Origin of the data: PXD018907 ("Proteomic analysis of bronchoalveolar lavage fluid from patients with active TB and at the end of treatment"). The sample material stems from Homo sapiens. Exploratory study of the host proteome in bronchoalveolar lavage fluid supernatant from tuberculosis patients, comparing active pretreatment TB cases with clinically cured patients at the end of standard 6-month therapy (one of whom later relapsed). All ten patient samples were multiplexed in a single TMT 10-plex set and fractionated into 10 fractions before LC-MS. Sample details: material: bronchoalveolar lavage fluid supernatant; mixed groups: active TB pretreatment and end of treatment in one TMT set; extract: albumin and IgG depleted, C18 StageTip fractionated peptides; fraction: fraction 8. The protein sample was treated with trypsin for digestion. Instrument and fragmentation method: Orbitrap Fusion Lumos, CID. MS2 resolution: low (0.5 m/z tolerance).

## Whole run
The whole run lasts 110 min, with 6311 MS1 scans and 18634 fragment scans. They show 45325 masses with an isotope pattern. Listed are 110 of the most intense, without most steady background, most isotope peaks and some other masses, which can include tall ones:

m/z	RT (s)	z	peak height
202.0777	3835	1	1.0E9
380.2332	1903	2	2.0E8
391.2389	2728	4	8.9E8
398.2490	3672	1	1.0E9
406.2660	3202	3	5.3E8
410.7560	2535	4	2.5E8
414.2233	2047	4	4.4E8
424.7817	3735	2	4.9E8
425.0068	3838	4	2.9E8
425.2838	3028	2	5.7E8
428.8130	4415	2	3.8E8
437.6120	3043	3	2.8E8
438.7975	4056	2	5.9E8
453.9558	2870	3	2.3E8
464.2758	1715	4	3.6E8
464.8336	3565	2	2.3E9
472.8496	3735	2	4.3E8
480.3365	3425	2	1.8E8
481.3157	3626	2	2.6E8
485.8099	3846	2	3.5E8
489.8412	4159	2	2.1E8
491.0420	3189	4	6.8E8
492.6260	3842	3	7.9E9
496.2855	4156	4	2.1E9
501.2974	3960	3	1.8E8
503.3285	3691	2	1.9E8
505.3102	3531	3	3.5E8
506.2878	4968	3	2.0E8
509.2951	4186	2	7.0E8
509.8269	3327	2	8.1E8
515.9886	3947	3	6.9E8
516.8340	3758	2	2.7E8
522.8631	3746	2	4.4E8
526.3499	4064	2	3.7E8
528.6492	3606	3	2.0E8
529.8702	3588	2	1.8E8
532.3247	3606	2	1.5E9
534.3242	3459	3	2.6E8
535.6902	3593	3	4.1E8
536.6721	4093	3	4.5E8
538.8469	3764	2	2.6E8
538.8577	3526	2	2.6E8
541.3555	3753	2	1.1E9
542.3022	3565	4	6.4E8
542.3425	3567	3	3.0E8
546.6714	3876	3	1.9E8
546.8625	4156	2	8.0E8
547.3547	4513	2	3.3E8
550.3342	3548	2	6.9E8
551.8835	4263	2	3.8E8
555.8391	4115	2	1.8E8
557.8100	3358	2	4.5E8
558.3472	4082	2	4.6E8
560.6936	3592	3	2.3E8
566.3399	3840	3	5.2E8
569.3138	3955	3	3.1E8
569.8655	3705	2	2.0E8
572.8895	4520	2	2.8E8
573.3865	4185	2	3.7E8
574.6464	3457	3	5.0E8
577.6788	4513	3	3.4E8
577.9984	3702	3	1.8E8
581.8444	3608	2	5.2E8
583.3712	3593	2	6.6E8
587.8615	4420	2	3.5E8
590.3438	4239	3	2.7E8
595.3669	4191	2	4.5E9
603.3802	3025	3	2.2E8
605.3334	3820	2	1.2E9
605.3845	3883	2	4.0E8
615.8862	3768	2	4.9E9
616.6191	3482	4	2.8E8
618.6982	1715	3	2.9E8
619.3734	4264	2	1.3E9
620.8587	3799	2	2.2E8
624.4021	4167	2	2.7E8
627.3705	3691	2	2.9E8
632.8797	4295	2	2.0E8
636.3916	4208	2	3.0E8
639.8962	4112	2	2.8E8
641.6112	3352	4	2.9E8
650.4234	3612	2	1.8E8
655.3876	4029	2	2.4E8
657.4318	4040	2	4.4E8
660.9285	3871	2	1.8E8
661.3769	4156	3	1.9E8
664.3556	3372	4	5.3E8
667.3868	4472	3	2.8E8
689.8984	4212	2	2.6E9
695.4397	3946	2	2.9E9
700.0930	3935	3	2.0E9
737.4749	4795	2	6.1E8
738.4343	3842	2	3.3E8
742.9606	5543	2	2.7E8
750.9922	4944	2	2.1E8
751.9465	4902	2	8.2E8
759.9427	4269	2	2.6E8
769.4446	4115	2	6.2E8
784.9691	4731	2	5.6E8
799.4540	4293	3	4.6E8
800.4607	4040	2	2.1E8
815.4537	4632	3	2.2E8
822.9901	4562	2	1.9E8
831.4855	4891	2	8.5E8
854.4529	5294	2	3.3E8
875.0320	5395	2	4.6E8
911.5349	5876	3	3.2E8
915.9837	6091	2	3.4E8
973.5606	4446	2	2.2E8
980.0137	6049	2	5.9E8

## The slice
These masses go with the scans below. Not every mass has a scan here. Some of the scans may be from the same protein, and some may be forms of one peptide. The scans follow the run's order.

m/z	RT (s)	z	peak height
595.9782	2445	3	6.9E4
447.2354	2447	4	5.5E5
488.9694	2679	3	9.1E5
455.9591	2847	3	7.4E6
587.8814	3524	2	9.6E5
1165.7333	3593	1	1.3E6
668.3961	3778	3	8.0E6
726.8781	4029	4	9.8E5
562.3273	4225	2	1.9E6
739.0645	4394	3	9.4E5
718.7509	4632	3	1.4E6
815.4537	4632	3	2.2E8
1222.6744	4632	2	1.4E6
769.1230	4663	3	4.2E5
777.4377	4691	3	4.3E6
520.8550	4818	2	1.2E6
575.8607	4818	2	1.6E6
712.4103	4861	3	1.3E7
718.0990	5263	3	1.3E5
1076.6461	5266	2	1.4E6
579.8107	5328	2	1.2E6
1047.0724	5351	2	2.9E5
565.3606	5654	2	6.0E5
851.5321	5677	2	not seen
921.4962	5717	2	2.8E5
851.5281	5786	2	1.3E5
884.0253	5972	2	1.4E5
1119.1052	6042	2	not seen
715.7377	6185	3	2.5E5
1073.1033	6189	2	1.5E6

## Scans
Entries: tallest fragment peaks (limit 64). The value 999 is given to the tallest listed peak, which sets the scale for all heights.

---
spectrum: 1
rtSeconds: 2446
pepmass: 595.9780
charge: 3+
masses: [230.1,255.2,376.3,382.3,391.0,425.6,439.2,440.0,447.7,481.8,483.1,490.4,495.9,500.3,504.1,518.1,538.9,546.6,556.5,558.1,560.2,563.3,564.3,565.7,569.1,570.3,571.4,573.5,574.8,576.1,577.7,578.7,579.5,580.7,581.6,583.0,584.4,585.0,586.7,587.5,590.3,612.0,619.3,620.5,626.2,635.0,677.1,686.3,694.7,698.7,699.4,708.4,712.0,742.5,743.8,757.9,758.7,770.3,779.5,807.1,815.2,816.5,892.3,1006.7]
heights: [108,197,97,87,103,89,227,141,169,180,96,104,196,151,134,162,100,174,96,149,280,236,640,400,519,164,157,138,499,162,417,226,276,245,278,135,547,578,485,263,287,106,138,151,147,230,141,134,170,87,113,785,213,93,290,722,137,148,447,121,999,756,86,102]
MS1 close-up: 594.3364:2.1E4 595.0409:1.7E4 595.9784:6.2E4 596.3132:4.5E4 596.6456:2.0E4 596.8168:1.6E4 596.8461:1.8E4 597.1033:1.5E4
Ion assignments:
mz,ion
619.3,y5
779.5,y6 +C[Carbamidomethyl]
892.3,y7 +I
1006.7,y8 +N
447.7,b5²⁺
584.4,b7²⁺ +IC[Carbamidomethyl]
635.0,b8²⁺ +T
708.4,b9²⁺ +F
757.9,b10²⁺ +V
504.1,y8²⁺ or b6²⁺
518.1,y4 or a2
590.3,parent-H2O³⁺
Shortlist:
1. [TMT6plex]-C[Carbamidomethyl]RPHNIC[Carbamidomethyl]TFVPR (high, 99%)
Source protein: Myeloblastin (PRTN3, P24158)

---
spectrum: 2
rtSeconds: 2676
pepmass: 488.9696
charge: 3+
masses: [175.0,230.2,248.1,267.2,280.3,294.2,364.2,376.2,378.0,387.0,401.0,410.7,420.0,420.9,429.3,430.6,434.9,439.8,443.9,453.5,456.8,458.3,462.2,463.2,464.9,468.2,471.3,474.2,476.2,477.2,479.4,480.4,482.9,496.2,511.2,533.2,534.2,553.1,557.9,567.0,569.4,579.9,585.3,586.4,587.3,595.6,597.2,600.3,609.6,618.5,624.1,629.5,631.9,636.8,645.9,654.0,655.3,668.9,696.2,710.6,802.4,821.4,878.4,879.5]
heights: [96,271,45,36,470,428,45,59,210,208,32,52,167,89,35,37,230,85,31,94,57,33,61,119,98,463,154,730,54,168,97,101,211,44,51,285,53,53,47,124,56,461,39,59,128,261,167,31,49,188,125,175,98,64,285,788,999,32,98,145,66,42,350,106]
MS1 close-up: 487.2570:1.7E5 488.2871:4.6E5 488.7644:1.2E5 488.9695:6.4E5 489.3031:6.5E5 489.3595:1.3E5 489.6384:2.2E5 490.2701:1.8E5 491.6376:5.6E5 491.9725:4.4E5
Ion assignments:
mz,ion
175.0,y1 +R
496.2,y4 +YGT
597.2,y5 +T
878.4,y8 +PAI
439.8,y8²⁺
587.3,b1 +[TMT6plex]-K[TMT6plex]
294.2,b1²⁺
434.9,b4²⁺ +PAI
567.0,b6²⁺ +TY
595.6,b7²⁺ +G
645.9,b8²⁺ +T
879.5,y8 13C
Shortlist:
1. [TMT6plex]-K[TMT6plex]PAITYGTR (high, 99%)
Source protein: Beta-Ala-His dipeptidase (CNDP1, Q96KN2)

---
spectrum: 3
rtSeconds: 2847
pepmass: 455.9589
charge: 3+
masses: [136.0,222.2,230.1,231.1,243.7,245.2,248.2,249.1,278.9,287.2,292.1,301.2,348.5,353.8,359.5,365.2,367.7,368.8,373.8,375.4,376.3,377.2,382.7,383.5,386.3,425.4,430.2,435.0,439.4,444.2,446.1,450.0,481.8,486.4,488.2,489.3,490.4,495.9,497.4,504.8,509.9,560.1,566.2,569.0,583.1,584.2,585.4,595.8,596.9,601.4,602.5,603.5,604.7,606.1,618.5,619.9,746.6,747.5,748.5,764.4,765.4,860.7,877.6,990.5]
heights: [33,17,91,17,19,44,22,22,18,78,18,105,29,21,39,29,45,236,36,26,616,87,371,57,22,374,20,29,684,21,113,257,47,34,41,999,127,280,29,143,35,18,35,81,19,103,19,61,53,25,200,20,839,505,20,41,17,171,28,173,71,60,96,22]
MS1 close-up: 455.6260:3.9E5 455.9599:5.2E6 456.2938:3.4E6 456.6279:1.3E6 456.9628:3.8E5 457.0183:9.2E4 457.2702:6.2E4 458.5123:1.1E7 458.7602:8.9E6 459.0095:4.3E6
Ion assignments:
mz,ion
376.3,y1 +K[TMT6plex]
489.3,y2 +L
245.2,y2²⁺
602.5,y3 +I
386.3,b1 +[TMT6plex]-R
601.4,b4 +GAS
301.2,b4²⁺
764.4,b5 +Y
382.7,b5²⁺
877.6,b6 +I
439.4,b6²⁺
990.5,b7 +L
495.9,b7²⁺
481.8,y7-H2O²⁺
497.4,b3-NH3
747.5,b5-NH3
430.2,b6-H2O²⁺
486.4,a3
450.0,parent-H2O³⁺
136.0,immonium Y
377.2,y1 13C
490.4,y2 13C
603.5,y3 13C
Shortlist:
1. [TMT6plex]-RGASYILK[TMT6plex] (high, 99%)
Source protein: Leukocyte elastase inhibitor (SERPINB1, P30740)

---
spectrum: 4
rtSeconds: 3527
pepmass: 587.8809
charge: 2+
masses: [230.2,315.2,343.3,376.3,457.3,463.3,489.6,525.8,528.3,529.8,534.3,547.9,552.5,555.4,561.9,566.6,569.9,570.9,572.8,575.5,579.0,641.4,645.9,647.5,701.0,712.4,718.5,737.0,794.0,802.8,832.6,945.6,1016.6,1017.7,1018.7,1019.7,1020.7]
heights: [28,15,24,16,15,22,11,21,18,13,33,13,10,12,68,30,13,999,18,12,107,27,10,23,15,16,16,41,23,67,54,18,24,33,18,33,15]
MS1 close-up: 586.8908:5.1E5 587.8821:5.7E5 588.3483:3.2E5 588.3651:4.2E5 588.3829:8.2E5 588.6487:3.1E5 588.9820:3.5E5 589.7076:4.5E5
Ion assignments:
mz,ion
463.3,y2 +SK[TMT6plex]
534.3,y3 +A
647.5,y4 +L
832.6,y6 +NA
343.3,b1 +[TMT6plex]-I
641.4,b4 +NAL
712.4,b5 +A
579.0,parent-H2O²⁺
Shortlist:
1. [TMT6plex]-INALASK[TMT6plex] (high, 99%)
Source protein: Complement factor B (CFB, P00751)

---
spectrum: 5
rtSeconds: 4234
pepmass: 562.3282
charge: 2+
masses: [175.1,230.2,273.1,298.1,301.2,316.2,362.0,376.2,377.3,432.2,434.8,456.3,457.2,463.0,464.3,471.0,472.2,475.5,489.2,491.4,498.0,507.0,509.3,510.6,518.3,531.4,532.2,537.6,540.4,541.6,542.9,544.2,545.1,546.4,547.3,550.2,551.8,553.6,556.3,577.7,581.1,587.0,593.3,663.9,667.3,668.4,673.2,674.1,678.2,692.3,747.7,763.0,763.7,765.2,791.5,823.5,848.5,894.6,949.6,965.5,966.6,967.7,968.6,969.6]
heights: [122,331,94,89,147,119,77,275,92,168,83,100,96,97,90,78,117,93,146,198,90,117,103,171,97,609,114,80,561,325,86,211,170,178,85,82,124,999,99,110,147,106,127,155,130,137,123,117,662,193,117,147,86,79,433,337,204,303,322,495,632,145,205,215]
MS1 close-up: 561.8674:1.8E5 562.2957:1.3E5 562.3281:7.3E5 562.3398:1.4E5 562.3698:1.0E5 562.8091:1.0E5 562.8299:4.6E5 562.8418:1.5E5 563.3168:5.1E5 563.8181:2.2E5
Ion assignments:
mz,ion
175.1,y1 +R
593.3,y5
692.3,y6 +V
823.5,y7 +M
301.2,b1 +[TMT6plex]-A
432.2,b2 +M
531.4,b3 +V
678.2,b4 +F
791.5,b5 +L
848.5,b6 +G
949.6,b7 +T
316.2,y3-NH3
273.1,a1
553.6,parent-H2O²⁺
532.2,b3 13C
Shortlist:
1. [TMT6plex]-AMVFLGTR (high, 99%)
Source protein: Leukocyte elastase inhibitor (SERPINB1, P30740)

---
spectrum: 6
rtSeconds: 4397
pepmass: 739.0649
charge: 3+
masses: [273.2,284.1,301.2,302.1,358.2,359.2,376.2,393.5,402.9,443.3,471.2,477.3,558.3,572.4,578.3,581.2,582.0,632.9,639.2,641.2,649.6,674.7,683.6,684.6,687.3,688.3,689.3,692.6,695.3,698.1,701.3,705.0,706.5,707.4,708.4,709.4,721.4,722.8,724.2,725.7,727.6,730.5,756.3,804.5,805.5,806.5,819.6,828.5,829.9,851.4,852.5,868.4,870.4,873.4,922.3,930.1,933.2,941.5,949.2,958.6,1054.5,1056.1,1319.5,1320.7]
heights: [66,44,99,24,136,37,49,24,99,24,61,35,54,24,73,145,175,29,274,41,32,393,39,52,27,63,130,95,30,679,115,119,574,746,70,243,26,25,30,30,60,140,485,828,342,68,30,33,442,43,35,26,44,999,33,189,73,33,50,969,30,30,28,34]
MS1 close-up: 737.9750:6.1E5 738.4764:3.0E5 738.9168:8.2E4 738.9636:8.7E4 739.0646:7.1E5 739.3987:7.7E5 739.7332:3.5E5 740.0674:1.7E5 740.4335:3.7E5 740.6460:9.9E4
Ion assignments:
mz,ion
376.2,y1 +K[TMT6plex]
477.3,y2 +T
578.3,y3 +T
707.4,y4 +E
804.5,y5 +P
402.9,y5²⁺
581.2,y6²⁺ +K[TMT6plex]
674.7,y8²⁺ +AD
756.3,y9²⁺ +Y
829.9,y10²⁺ +F
873.4,y11²⁺ +S
701.3,y14³⁺ +WGL
301.2,b2 +NW
358.2,b3 +G
471.2,b4 +L
558.3,b5 +S
868.4,b7 +FY
1054.5,b9 +AD
706.5,b10²⁺ +K[TMT6plex]
819.6,b12²⁺ +PE
689.3,y4-H2O
284.1,b2-NH3
687.3,b6-H2O
688.3,b6-NH3
851.4,b7-NH3
273.2,a2
639.2,y7²⁺ or y13³⁺
359.2,b3 13C
708.4,y4 13C
805.5,y5 13C
Shortlist:
1. NWGLSFYADK[TMT6plex]PETTK[TMT6plex] (high, 99%)
Source protein: Alpha-1-acid glycoprotein 2 (ORM2, P19652)

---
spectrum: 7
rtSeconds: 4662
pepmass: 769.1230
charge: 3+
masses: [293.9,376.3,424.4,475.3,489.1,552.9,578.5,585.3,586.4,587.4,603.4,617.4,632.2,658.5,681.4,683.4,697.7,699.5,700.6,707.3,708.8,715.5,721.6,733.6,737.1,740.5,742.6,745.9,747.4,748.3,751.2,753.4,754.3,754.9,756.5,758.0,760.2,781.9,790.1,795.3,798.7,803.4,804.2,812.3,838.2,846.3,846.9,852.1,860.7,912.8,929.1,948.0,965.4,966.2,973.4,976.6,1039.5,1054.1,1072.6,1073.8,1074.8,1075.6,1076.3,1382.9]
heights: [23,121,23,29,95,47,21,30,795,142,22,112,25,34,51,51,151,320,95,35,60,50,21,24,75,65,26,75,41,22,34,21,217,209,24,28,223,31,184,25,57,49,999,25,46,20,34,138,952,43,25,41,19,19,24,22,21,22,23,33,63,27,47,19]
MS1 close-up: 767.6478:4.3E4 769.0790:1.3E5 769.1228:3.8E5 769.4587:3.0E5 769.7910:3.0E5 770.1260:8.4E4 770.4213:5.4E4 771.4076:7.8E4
Ion assignments:
mz,ion
376.3,y1 +K[TMT6plex]
586.4,y3 +PL
699.5,y4 +L
1072.6,y7 +C[Carbamidomethyl]NV
424.4,b3²⁺ +[TMT6plex]-K[TMT6plex]FL
976.6,b4 +E
489.1,b4²⁺
552.9,b5²⁺ +Q
617.4,b6²⁺ +E
697.7,b7²⁺ +C[Carbamidomethyl]
754.3,b8²⁺ +N
804.2,b9²⁺ +V
860.7,b10²⁺ +L
700.6,y4 13C
Shortlist:
1. [TMT6plex]-K[TMT6plex]FLEQEC[Carbamidomethyl]NVLPLK[TMT6plex] (high, 99%)
Source protein: Pulmonary surfactant-associated protein B (SFTPB, P07988)

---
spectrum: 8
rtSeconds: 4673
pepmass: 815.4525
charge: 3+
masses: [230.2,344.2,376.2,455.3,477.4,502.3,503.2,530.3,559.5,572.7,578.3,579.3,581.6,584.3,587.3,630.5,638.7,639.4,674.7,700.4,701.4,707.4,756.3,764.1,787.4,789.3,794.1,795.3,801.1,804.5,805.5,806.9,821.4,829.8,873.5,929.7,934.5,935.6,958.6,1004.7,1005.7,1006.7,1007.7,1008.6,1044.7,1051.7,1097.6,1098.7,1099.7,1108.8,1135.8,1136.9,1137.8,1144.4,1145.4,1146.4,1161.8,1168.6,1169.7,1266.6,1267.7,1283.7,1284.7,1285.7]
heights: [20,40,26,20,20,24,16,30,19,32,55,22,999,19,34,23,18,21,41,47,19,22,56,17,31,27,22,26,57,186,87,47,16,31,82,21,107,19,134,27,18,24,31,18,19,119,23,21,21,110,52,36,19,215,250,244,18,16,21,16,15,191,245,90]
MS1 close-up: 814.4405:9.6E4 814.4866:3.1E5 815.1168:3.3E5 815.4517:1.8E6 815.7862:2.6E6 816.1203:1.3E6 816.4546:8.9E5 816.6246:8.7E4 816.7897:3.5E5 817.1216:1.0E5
Against scan 6, this peptide measures about 229.16 Da heavier. The peaks in common include that scan's y1, y2, y3, y4, y5, y6²⁺ and y11²⁺. Shifted by that mass: scan 6's b2 to 530.3, b3 to 587.3, b4 to 700.4, b7 to 1097.6, b9 to 1283.7.
Ion assignments:
mz,ion
376.2,y1 +K[TMT6plex]
477.4,y2 +T
578.3,y3 +T
707.4,y4 +E
804.5,y5 +P
581.6,y6²⁺ +K[TMT6plex]
873.5,y11²⁺
929.7,y12²⁺ +L
344.2,b1 +[TMT6plex]-N
530.3,b2 +W
587.3,b3 +G
700.4,b4 +L
934.5,b6 +SF
1097.6,b7 +Y
1168.6,b8 +A
1283.7,b9 +D
502.3,a2
579.3,y3 13C
701.4,b4 13C
805.5,y5 13C
935.6,b6 13C
Shortlist:
1. [TMT6plex]-NWGLSFYADK[TMT6plex]PETTK[TMT6plex] (high, 99%)
Source protein: Alpha-1-acid glycoprotein 2 (ORM2, P19652)

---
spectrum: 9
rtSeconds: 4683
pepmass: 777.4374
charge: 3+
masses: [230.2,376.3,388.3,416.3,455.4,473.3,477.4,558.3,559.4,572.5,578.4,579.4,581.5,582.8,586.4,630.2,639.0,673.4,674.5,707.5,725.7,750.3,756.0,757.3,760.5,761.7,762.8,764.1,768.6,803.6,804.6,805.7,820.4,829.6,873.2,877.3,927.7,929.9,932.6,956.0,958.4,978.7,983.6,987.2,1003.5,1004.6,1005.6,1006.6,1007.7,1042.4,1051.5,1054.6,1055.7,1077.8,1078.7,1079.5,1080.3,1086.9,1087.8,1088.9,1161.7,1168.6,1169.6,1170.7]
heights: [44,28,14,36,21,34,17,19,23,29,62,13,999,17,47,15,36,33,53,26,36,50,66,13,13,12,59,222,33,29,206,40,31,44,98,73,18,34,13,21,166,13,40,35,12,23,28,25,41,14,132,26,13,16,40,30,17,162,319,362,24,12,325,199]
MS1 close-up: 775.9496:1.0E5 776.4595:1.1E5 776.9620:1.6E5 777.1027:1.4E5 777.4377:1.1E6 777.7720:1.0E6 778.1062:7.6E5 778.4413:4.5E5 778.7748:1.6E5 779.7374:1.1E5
Relative to scan 8, this peptide measures about 114.05 Da lighter. Shared peaks include that scan's y1, y2, y3, y4, y5, y6²⁺ and y11²⁺. Moved by the same mass: that scan's b2 to 416.3 (b1 here), b3 to 473.3 (b2 here), b4 to 586.4 (b3 here), b7 to 983.6 (b6 here), b8 to 1054.6 (b7 here).
Ion assignments:
mz,ion
376.3,y1 +K[TMT6plex]
477.4,y2 +T
578.4,y3 +T
707.5,y4 +E
804.6,y5 +P
1161.7,y6 +K[TMT6plex]
581.5,y6²⁺
639.0,y7²⁺ +D
674.5,y8²⁺ +A
756.0,y9²⁺ +Y
829.6,y10²⁺ +F
873.2,y11²⁺ +S
958.4,y13²⁺ +GL
416.3,b1 +[TMT6plex]-W
473.3,b2 +G
586.4,b3 +L
673.4,b4 +S
983.6,b6 +FY
1054.6,b7 +A
1169.6,b8 +D
764.1,b9²⁺ +K[TMT6plex]
455.4,b2-H2O
579.4,y3 13C
805.7,y5 13C
1055.7,b7 13C
1170.7,b8 13C
Shortlist:
1. [TMT6plex]-WGLSFYADK[TMT6plex]PETTK[TMT6plex] (high, 99%)
Source protein: Alpha-1-acid glycoprotein 2 (ORM2, P19652)

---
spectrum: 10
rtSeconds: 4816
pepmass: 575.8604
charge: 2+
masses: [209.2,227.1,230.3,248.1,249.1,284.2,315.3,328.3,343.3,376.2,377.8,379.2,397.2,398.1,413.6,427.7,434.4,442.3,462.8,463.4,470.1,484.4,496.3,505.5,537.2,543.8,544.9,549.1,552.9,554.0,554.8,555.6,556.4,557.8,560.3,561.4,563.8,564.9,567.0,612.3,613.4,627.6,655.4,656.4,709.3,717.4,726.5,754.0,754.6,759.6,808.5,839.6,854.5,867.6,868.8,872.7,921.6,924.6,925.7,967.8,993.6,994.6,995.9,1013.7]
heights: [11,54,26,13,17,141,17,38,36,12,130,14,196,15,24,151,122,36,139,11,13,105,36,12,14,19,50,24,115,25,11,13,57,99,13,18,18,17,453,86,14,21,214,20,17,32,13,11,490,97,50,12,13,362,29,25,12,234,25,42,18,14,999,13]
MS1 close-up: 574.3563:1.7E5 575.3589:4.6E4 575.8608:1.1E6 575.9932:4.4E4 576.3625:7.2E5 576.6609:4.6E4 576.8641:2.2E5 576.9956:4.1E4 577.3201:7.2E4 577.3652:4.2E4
Ion assignments:
mz,ion
227.1,y2 +AH
284.2,y3 +G
397.2,y4 +L
496.3,y5 +V
808.5,y8 +VNV
343.3,b1 +[TMT6plex]-L
442.3,b2 +V
556.4,b3 +N
655.4,b4 +V
754.6,b5 +V
867.6,b6 +L
924.6,b7 +G
995.9,b8 +A
627.6,a4
567.0,parent-H2O²⁺
398.1,y4 13C
656.4,b4 13C
868.8,b6 13C
925.7,b7 13C
Shortlist:
1. [TMT6plex]-LVNVVLGAH (high, 99%)
Source protein: Myeloblastin (PRTN3, P24158)

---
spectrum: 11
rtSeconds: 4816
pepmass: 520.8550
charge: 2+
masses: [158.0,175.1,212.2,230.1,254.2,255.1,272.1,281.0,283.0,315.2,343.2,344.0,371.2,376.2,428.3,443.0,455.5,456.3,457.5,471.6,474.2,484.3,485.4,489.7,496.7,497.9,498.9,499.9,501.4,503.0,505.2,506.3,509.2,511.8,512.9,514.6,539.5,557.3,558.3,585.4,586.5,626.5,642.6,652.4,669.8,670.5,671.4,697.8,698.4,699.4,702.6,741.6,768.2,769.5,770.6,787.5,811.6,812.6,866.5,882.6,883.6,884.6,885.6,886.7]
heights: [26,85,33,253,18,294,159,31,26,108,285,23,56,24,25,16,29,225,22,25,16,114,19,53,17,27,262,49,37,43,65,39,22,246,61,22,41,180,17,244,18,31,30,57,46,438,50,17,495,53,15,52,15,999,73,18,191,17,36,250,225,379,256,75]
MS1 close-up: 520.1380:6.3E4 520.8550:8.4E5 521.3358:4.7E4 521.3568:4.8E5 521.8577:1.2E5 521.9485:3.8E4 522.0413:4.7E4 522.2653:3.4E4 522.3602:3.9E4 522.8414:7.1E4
Ion assignments:
mz,ion
175.1,y1 +R
272.1,y2 +P
371.2,y3 +V
484.3,y4 +L
585.4,y5 +T
698.4,y6 +L
343.2,b1 +[TMT6plex]-L
456.3,b2 +L
557.3,b3 +T
670.5,b4 +L
769.5,b5 +V
866.5,b6 +P
158.0,y1-NH3
254.2,y2-H2O
255.1,y2-NH3
539.5,b3-H2O
652.4,b4-H2O
315.2,a1
428.3,a2
741.6,a5
511.8,parent-H2O²⁺
485.4,y4 13C
558.3,b3 13C
586.5,y5 13C
671.4,b4 13C
699.4,y6 13C
770.6,b5 13C
Shortlist:
1. [TMT6plex]-LLTLVPR (high, 99%)
Source protein: Pulmonary surfactant-associated protein B (SFTPB, P07988)

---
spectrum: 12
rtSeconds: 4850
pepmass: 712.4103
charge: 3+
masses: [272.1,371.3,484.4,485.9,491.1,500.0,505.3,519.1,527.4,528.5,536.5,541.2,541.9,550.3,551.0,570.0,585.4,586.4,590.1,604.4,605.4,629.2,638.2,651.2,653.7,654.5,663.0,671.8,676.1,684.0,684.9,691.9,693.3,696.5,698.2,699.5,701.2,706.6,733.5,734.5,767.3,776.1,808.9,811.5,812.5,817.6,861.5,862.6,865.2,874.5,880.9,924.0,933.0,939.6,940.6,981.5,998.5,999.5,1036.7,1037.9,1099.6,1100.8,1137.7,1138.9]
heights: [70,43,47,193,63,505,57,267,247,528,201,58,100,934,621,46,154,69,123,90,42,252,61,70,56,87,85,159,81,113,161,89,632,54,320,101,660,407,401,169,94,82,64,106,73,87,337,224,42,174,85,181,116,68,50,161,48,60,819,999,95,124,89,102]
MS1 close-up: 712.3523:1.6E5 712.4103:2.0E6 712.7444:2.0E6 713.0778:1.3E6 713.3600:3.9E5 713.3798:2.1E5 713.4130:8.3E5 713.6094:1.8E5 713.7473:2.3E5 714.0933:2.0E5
Compared with scan 11, this peptide measures about 1094.51 Da heavier. The peaks in common include that scan's y2, y3, y4 and y5.
Ion assignments:
mz,ion
272.1,y2 +PR
371.3,y3 +V
484.4,y4 +L
585.4,y5 +T
811.5,y7 +LL
939.6,y8 +Q
1036.7,y9 +P
519.1,y9²⁺
1137.7,y10 +T
638.2,y11²⁺ +H
505.3,b2 +[TMT6plex]-QF
604.4,b3 +V
733.5,b4 +E
861.5,b5 +Q
998.5,b6 +H
500.0,b6²⁺
1099.6,b7 +T
550.3,b7²⁺
663.0,b9²⁺ +PQ
776.1,b11²⁺ +LL
933.0,b14²⁺ +TLV
817.6,b12-H2O²⁺
874.5,b13-NH3²⁺ or b13-H2O²⁺
981.5,b6-NH3 or b15²⁺
706.6,parent-H2O³⁺
605.4,b3 13C
734.5,b4 13C
862.6,b5 13C
940.6,y8 13C
Shortlist:
1. [TMT6plex]-QFVEQHTPQLLTLVPR (high, 99%)
Source protein: Pulmonary surfactant-associated protein B (SFTPB, P07988)

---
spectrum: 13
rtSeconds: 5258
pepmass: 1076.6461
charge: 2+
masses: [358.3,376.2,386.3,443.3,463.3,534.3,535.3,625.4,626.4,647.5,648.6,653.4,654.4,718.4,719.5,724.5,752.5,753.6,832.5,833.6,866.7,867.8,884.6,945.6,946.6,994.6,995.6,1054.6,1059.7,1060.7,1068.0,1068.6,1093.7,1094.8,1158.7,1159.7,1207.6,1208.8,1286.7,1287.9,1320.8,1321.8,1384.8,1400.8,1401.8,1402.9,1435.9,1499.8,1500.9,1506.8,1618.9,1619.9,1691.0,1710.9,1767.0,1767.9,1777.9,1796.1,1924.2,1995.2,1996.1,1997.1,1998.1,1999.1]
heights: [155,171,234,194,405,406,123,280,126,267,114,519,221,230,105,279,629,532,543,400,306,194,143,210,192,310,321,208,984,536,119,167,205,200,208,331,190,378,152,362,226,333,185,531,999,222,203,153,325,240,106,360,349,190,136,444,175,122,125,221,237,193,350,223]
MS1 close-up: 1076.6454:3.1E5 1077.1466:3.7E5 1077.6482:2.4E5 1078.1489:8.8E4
Compared with scan 4, the neutral mass is about 977.53 Da heavier. The peaks in common include scan 4's y2, y3, y4 and y6. Shifted by that mass: scan 4's b1 to 1320.8 (b11 here), b4 to 1618.9 (b14 here).
Ion assignments:
mz,ion
376.2,y1 +K[TMT6plex]
463.3,y2 +S
534.3,y3 +A
647.5,y4 +L
718.4,y5 +A
832.5,y6 +N
945.6,y7 +I
1059.7,y8 +N
1158.7,y9 +V
1286.7,y10 +Q
1400.8,y11 +N
1499.8,y12 +V
1767.0,y15 +GPL
386.3,b2 +[TMT6plex]-GV
443.3,b3 +G
653.4,b5 +PL
752.5,b6 +V
866.7,b7 +N
994.6,b8 +Q
1093.7,b9 +V
1207.6,b10 +N
1320.8,b11 +I
1618.9,b14 +NAL
625.4,a5
724.5,a6
358.3,a2 or y1-H2O
535.3,y3 13C
648.6,y4 13C
654.4,b5 13C
719.5,y5 13C
867.8,b7 13C
1060.7,y8 13C
Shortlist:
1. [TMT6plex]-GVGPLVNQVNINALASK[TMT6plex] (high, 99%)
Source protein: Complement factor B (CFB, P00751)

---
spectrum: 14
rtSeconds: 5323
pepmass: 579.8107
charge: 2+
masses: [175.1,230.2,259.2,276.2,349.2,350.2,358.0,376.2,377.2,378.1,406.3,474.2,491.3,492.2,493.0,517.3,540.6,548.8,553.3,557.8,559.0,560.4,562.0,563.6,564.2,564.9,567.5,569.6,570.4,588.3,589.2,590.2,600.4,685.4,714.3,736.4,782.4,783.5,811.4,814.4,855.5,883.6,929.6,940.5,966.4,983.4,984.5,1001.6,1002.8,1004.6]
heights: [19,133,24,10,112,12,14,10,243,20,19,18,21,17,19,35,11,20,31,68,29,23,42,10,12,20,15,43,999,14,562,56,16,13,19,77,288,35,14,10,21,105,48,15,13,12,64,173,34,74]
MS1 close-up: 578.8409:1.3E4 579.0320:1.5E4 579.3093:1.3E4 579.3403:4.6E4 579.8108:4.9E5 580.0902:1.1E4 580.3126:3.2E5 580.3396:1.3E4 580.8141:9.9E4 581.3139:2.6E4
Ion assignments:
mz,ion
175.1,y1 +R
276.2,y2 +T
570.4,y4 +FF
782.4,y6 +PD
377.2,b1 +[TMT6plex]-F
589.2,b3 +PD
736.4,b4 +F
883.6,b5 +F
984.5,b6 +T
259.2,y2-NH3
553.3,y4-NH3
349.2,a1
855.5,a5
378.1,b1 13C
590.2,b3 13C
783.5,y6 13C
Shortlist:
1. [TMT6plex]-FPDFFTR (high, 99%)
Source protein: Myeloblastin (PRTN3, P24158)

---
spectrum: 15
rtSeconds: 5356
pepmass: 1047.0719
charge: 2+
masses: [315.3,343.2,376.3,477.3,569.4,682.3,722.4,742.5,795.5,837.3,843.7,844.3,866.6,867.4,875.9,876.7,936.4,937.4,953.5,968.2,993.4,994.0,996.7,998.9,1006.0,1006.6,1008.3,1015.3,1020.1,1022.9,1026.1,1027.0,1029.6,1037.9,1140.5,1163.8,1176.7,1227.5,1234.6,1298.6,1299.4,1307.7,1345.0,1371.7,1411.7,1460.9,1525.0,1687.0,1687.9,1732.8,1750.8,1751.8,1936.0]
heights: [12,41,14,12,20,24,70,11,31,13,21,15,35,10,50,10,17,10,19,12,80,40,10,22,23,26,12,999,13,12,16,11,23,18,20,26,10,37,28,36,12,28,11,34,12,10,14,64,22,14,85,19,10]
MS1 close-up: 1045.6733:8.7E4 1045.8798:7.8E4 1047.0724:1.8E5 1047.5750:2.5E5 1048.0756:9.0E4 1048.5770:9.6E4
Ion assignments:
mz,ion
376.3,y1 +K[TMT6plex]
477.3,y2 +T
722.4,y4 +NM
1140.5,y8
1227.5,y9 +S
1298.6,y10 +A
1750.8,y14
875.9,y14²⁺
343.2,b1 +[TMT6plex]-I
682.3,b4 +PEL
795.5,b5 +L
866.6,b6 +A
1371.7,b11
1732.8,y14-H2O
993.4,b8-NH3
315.3,a1
867.4,b6 13C
1299.4,y10 13C
1751.8,y14 13C
Shortlist:
1. [TMT6plex]-IPELLASGM[Oxidation]VDNMTK[TMT6plex] (high, 99%)
Source protein: Leukocyte elastase inhibitor (SERPINB1, P30740)

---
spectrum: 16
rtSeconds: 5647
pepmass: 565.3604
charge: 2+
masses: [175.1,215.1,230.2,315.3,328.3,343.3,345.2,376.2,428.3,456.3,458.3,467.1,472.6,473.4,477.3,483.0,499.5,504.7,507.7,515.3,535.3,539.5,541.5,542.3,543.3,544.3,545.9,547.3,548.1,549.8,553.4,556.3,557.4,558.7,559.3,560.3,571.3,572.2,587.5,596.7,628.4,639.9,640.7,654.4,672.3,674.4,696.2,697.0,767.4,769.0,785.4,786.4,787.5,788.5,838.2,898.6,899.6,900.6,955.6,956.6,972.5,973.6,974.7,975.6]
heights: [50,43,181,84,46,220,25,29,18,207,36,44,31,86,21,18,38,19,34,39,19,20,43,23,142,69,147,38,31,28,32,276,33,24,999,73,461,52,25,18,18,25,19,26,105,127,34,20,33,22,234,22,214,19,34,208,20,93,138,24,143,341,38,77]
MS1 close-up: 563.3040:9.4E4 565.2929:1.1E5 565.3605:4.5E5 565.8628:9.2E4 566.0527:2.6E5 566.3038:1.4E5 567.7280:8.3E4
Ion assignments:
mz,ion
175.1,y1 +R
345.2,y3 +LG
458.3,y4 +L
559.3,y5 +T
674.4,y6 +D
787.5,y7 +L
343.3,b1 +[TMT6plex]-L
456.3,b2 +L
571.3,b3 +D
672.3,b4 +T
785.4,b5 +L
898.6,b6 +L
955.6,b7 +G
215.1,y2-NH3
553.4,b3-H2O
654.4,b4-H2O
767.4,b5-H2O
315.3,a1
428.3,a2
543.3,a3
556.3,parent-H2O²⁺
560.3,y5 13C
572.2,b3 13C
786.4,b5 13C
788.5,y7 13C
899.6,b6 13C
956.6,b7 13C
Shortlist:
1. [TMT6plex]-LLDTLLGR (high, 99%)
Source protein: Pulmonary surfactant-associated protein B (SFTPB, P07988)

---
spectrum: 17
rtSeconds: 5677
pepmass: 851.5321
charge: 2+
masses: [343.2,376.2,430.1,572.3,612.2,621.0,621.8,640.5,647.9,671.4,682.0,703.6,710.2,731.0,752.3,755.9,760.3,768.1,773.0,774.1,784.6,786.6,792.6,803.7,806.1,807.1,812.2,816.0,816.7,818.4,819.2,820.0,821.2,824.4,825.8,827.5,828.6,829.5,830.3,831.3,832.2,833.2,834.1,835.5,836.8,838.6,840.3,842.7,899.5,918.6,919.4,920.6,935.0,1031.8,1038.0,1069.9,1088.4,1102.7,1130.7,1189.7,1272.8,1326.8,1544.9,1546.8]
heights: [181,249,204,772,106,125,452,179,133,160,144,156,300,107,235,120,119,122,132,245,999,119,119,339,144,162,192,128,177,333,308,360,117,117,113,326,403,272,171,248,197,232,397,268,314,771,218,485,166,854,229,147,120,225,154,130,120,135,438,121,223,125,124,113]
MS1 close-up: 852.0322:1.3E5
Ion assignments:
mz,ion
376.2,y1 +K[TMT6plex]
572.3,y3 +PV
671.4,y4 +V
784.6,y5 +L
899.5,y6 +N[Deamidated]
1272.8,y9 +PIY
343.2,b1 +[TMT6plex]-L
430.1,b2 +S
640.5,b4 +PI
803.7,b5 +Y
918.6,b6 +N[Deamidated]
1031.8,b7 +L
1130.7,b8 +V
1326.8,b10 +PV
842.7,parent-H2O²⁺
919.4,b6 13C
Shortlist:
1. [TMT6plex]-LSPIYN[Deamidated]LVPVK[TMT6plex] (high, 99%)
Source protein: Complement component C9 (C9, P02748)

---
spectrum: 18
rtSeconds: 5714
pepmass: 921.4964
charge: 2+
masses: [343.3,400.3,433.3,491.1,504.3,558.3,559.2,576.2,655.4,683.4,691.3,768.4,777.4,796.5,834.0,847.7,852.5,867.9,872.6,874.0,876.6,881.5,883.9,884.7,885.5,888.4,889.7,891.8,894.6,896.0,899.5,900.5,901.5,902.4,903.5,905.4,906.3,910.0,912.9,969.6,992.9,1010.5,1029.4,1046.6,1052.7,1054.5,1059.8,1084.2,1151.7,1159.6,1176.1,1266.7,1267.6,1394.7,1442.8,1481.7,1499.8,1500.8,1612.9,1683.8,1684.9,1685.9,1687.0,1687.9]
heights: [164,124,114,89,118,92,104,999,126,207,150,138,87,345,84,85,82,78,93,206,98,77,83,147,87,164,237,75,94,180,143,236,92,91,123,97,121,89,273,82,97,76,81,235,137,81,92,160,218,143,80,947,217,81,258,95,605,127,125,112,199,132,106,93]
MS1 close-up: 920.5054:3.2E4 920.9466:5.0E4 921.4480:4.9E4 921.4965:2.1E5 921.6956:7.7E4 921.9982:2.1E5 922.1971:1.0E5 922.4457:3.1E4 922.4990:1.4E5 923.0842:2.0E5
Ion assignments:
mz,ion
576.2,y4
691.3,y5 +D
1046.6,y8 +QQV
1159.6,y9 +I
1442.8,y11 +PW
1499.8,y12 +G
343.3,b1 +[TMT6plex]-L
400.3,b2 +G
683.4,b4 +PW
796.5,b5 +I
1052.7,b7 +QQ
1151.7,b8 +V
1266.7,b9 +D
1394.7,b10 +Q
558.3,y4-H2O
900.5,y7-H2O
655.4,a4
1481.7,b11 or y12-H2O
901.5,y7-H2O 13C
1267.6,b9 13C
1500.8,y12 13C
Shortlist:
1. [TMT6plex]-LGPWIQQVDQSWR (high, 99%)
Source protein: Folate receptor alpha (FOLR1, P15328)

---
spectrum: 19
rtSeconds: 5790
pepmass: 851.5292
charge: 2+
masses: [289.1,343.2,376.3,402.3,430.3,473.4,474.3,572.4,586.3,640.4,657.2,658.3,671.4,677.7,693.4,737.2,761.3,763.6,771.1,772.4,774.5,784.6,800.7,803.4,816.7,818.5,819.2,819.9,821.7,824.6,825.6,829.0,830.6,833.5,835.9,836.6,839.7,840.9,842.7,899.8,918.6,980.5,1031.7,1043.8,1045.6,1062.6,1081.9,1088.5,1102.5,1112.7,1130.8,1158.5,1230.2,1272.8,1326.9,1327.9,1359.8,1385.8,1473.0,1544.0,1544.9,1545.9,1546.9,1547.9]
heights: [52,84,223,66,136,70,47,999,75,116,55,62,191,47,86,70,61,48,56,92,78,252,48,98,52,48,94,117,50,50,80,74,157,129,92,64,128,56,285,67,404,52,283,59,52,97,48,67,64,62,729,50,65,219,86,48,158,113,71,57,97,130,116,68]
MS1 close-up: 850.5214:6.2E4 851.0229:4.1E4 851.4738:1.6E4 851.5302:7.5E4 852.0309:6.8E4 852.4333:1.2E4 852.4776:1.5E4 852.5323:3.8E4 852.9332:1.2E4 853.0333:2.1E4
The same precursor as scan 17, but 2 min later. Shared peaks include scan 17's b7, b8, b10, y1, y3, y4, y5 and y9.
Ion assignments:
mz,ion
376.3,y1 +K[TMT6plex]
572.4,y3 +PV
671.4,y4 +V
784.6,y5 +L
1062.6,y7 +YN[Deamidated]
1272.8,y9 +PI
1359.8,y10 +S
343.2,b1 +[TMT6plex]-L
430.3,b2 +S
640.4,b4 +PI
803.4,b5 +Y
918.6,b6 +N[Deamidated]
1031.7,b7 +L
1130.8,b8 +V
1326.9,b10 +PV
1045.6,y7-NH3
1112.7,b8-H2O
402.3,a2
842.7,parent-H2O²⁺
1327.9,b10 13C
Shortlist:
1. [TMT6plex]-LSPIYN[Deamidated]LVPVK[TMT6plex] (high, 99%)
Source protein: Complement component C9 (C9, P02748)

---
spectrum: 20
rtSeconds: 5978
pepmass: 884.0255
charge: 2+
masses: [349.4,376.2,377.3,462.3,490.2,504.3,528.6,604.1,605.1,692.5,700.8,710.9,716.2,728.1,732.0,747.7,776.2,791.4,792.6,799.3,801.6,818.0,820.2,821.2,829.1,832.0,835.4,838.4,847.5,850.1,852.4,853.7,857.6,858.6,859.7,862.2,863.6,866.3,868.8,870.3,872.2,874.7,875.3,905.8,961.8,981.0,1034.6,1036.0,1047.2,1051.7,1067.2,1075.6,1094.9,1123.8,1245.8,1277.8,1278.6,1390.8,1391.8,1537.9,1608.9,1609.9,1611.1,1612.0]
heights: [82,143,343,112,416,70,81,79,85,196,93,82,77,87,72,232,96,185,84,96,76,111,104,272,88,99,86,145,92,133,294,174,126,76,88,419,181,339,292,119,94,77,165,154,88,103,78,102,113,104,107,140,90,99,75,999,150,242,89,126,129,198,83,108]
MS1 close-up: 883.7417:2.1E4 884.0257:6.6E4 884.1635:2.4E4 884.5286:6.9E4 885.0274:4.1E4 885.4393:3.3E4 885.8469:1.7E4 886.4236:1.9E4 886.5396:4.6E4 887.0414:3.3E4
Ion assignments:
mz,ion
376.2,y1 +K[TMT6plex]
504.3,y2 +Q
605.1,y3 +T
692.5,y4 +S
791.4,y5 +V
1051.7,y7 +FL
1277.8,y9 +PE
1390.8,y10 +L
377.3,b1 +[TMT6plex]-F
490.2,b2 +L
716.2,b4 +PE
863.6,b5 +F
1075.6,b7 +LV
1034.6,y7-NH3
1245.8,b9-H2O
349.4,a1
462.3,a2
875.3,parent-H2O²⁺
1278.6,y9 13C
Shortlist:
1. [TMT6plex]-FLPEFLVSTQK[TMT6plex] (high, 99%)
Source protein: Leukocyte elastase inhibitor (SERPINB1, P30740)

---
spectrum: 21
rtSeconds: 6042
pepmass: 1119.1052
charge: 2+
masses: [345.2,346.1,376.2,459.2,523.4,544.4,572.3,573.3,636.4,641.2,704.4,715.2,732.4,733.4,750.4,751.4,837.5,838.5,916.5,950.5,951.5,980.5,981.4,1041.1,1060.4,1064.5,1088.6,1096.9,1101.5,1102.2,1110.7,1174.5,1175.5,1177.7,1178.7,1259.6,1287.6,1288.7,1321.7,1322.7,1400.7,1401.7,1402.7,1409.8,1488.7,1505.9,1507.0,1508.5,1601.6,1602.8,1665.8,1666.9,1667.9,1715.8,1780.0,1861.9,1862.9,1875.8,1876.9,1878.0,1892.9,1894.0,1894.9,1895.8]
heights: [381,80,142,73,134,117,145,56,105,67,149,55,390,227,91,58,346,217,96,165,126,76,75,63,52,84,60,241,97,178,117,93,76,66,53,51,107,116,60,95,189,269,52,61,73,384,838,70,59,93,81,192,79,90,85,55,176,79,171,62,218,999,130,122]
Ion assignments:
mz,ion
376.2,y1 +K[TMT6plex]
523.4,y2 +F
636.4,y3 +L
750.4,y4 +N
837.5,y5 +S
950.5,y6 +I
1177.7,y8 +NI
1321.7,y10 +GS
1505.9,y12 +PS
1665.8,y13 +C[Carbamidomethyl]
1892.9,y15 +NL
345.2,b1 +[TMT6plex]-N[Deamidated]
459.2,b2 +N
572.3,b3 +L
732.4,b4 +C[Carbamidomethyl]
916.5,b6 +PS
1060.4,b8 +GS
1174.5,b9 +N
1287.6,b10 +I
1400.7,b11 +I
1601.6,b13 +SN
1861.9,b15 +LF
1488.7,y12-NH3
1875.8,y15-NH3
715.2,b4-NH3
544.4,a3
1259.6,a10
573.3,b3 13C
751.4,y4 13C
838.5,y5 13C
951.5,y6 13C
1175.5,b9 13C
1178.7,y8 13C
Shortlist:
1. [TMT6plex]-N[Deamidated]NLC[Carbamidomethyl]PSGSNIISNLFK[TMT6plex] (medium, 70%)
2. [TMT6plex]-NN[Deamidated]LC[Carbamidomethyl]PSGSNIISNLFK[TMT6plex] (very low, 25%)
The doubt is over which residue is modified.
Source protein: CD81 antigen (CD81, P60033)

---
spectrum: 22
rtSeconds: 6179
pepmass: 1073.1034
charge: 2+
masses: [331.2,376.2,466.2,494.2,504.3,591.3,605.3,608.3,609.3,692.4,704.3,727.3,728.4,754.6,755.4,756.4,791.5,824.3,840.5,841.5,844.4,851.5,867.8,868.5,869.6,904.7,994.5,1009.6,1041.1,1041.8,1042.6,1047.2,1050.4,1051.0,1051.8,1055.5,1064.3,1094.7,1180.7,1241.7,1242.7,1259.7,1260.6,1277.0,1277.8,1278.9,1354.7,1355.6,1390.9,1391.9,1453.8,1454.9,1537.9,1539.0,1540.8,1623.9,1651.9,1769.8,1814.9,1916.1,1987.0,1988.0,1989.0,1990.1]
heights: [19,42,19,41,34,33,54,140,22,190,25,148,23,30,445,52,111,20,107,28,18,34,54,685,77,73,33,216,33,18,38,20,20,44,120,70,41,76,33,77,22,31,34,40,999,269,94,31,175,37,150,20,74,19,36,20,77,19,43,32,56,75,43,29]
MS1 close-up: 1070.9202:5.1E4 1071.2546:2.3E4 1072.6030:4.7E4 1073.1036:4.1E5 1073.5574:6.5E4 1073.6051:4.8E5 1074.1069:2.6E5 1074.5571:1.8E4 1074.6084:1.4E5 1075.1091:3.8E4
Compared with scan 20, the neutral mass is about 378.16 Da heavier. Recurring here: scan 20's y1, y2, y3, y4, y5, y7, y9 and y10. Shifted by that mass: scan 20's b1 to 755.4 (b4 here), b2 to 868.5 (b5 here), b4 to 1094.7 (b7 here), b5 to 1241.7 (b8 here), b7 to 1453.8 (b10 here).
Ion assignments:
mz,ion
376.2,y1 +K[TMT6plex]
504.3,y2 +Q
605.3,y3 +T
692.4,y4 +S
791.5,y5 +V
904.7,y6 +L
1051.8,y7 +F
1180.7,y8 +E
1277.8,y9 +P
1390.9,y10 +L
1537.9,y11 +F
1651.9,y12 +N
1814.9,y13 +Y
331.2,b1 +[TMT6plex]-T
494.2,b2 +Y
608.3,b3 +N
755.4,b4 +F
868.5,b5 +L
1094.7,b7 +PE
1241.7,b8 +F
1354.7,b9 +L
1453.8,b10 +V
1540.8,b11 +S
1259.7,y9-H2O
591.3,b3-NH3
851.5,b5-NH3
1623.9,b12-H2O
727.3,a4
840.5,a5
1064.3,parent-H2O²⁺
609.3,b3 13C
756.4,b4 13C
869.6,b5 13C
1242.7,b8 13C
1278.9,y9 13C
1355.6,b9 13C
1391.9,y10 13C
1454.9,b10 13C
1539.0,y11 13C
Shortlist:
1. [TMT6plex]-TYNFLPEFLVSTQK[TMT6plex] (high, 99%)
Source protein: Leukocyte elastase inhibitor (SERPINB1, P30740)

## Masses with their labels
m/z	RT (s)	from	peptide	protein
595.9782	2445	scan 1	[TMT6plex]-C[Carbamidomethyl]RPHNIC[Carbamidomethyl]TFVPR	PRTN3
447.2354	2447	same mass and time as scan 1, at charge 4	[TMT6plex]-C[Carbamidomethyl]RPHNIC[Carbamidomethyl]TFVPR	PRTN3
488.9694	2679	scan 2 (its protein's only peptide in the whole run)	[TMT6plex]-K[TMT6plex]PAITYGTR	CNDP1 (rests on one peptide)
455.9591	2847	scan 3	[TMT6plex]-RGASYILK[TMT6plex]	SERPINB1
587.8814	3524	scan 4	[TMT6plex]-INALASK[TMT6plex]	CFB
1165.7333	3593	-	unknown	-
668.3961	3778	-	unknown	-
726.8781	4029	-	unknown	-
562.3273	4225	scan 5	[TMT6plex]-AMVFLGTR	SERPINB1
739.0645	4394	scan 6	NWGLSFYADK[TMT6plex]PETTK[TMT6plex]	ORM2
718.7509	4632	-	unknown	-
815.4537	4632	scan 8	[TMT6plex]-NWGLSFYADK[TMT6plex]PETTK[TMT6plex]	ORM2
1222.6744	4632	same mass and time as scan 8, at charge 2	[TMT6plex]-NWGLSFYADK[TMT6plex]PETTK[TMT6plex]	ORM2
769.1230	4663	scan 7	[TMT6plex]-K[TMT6plex]FLEQEC[Carbamidomethyl]NVLPLK[TMT6plex]	SFTPB
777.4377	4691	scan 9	[TMT6plex]-WGLSFYADK[TMT6plex]PETTK[TMT6plex]	ORM2
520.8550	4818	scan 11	[TMT6plex]-LLTLVPR	SFTPB
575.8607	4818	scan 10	[TMT6plex]-LVNVVLGAH	PRTN3
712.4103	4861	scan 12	[TMT6plex]-QFVEQHTPQLLTLVPR	SFTPB
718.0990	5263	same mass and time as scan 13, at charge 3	[TMT6plex]-GVGPLVNQVNINALASK[TMT6plex]	CFB
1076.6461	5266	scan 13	[TMT6plex]-GVGPLVNQVNINALASK[TMT6plex]	CFB
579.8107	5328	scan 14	[TMT6plex]-FPDFFTR	PRTN3
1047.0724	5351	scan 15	[TMT6plex]-IPELLASGM[Oxidation]VDNMTK[TMT6plex]	SERPINB1
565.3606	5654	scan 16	[TMT6plex]-LLDTLLGR	SFTPB
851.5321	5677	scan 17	[TMT6plex]-LSPIYN[Deamidated]LVPVK[TMT6plex]	C9
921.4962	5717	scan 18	[TMT6plex]-LGPWIQQVDQSWR	FOLR1
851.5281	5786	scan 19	[TMT6plex]-LSPIYN[Deamidated]LVPVK[TMT6plex]	C9
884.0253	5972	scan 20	[TMT6plex]-FLPEFLVSTQK[TMT6plex]	SERPINB1
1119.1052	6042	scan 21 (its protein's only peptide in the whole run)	[TMT6plex]-N[Deamidated]NLC[Carbamidomethyl]PSGSNIISNLFK[TMT6plex] (site uncertain)	CD81 (rests on one peptide)
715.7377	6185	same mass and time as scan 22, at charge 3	[TMT6plex]-TYNFLPEFLVSTQK[TMT6plex]	SERPINB1
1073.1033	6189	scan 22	[TMT6plex]-TYNFLPEFLVSTQK[TMT6plex]	SERPINB1

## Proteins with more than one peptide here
- Scans 1, 10 and 14: 3 peptides of Myeloblastin (PRTN3, P24158). These scans cover residues 80-88, 182-193 and 229-235 of its 256 residues.
- Scans 3, 5, 15, 20 and 22: 5 peptides of Leukocyte elastase inhibitor (SERPINB1, P30740). These scans cover residues 40-47, 80-87, 97-110 and 144-158 of its 379 residues.
- Scans 4 and 13: 2 peptides of Complement factor B (CFB, P00751). These scans cover residues 429-445 of its 764 residues.
- Scans 6, 8 and 9: 2 peptides of Alpha-1-acid glycoprotein 2 (ORM2, P19652). These scans cover residues 139-153 of its 201 residues.
- Scans 7, 11, 12 and 16: 4 peptides of Pulmonary surfactant-associated protein B (SFTPB, P07988). These scans cover residues 94-106, 257-264 and 337-352 of its 381 residues.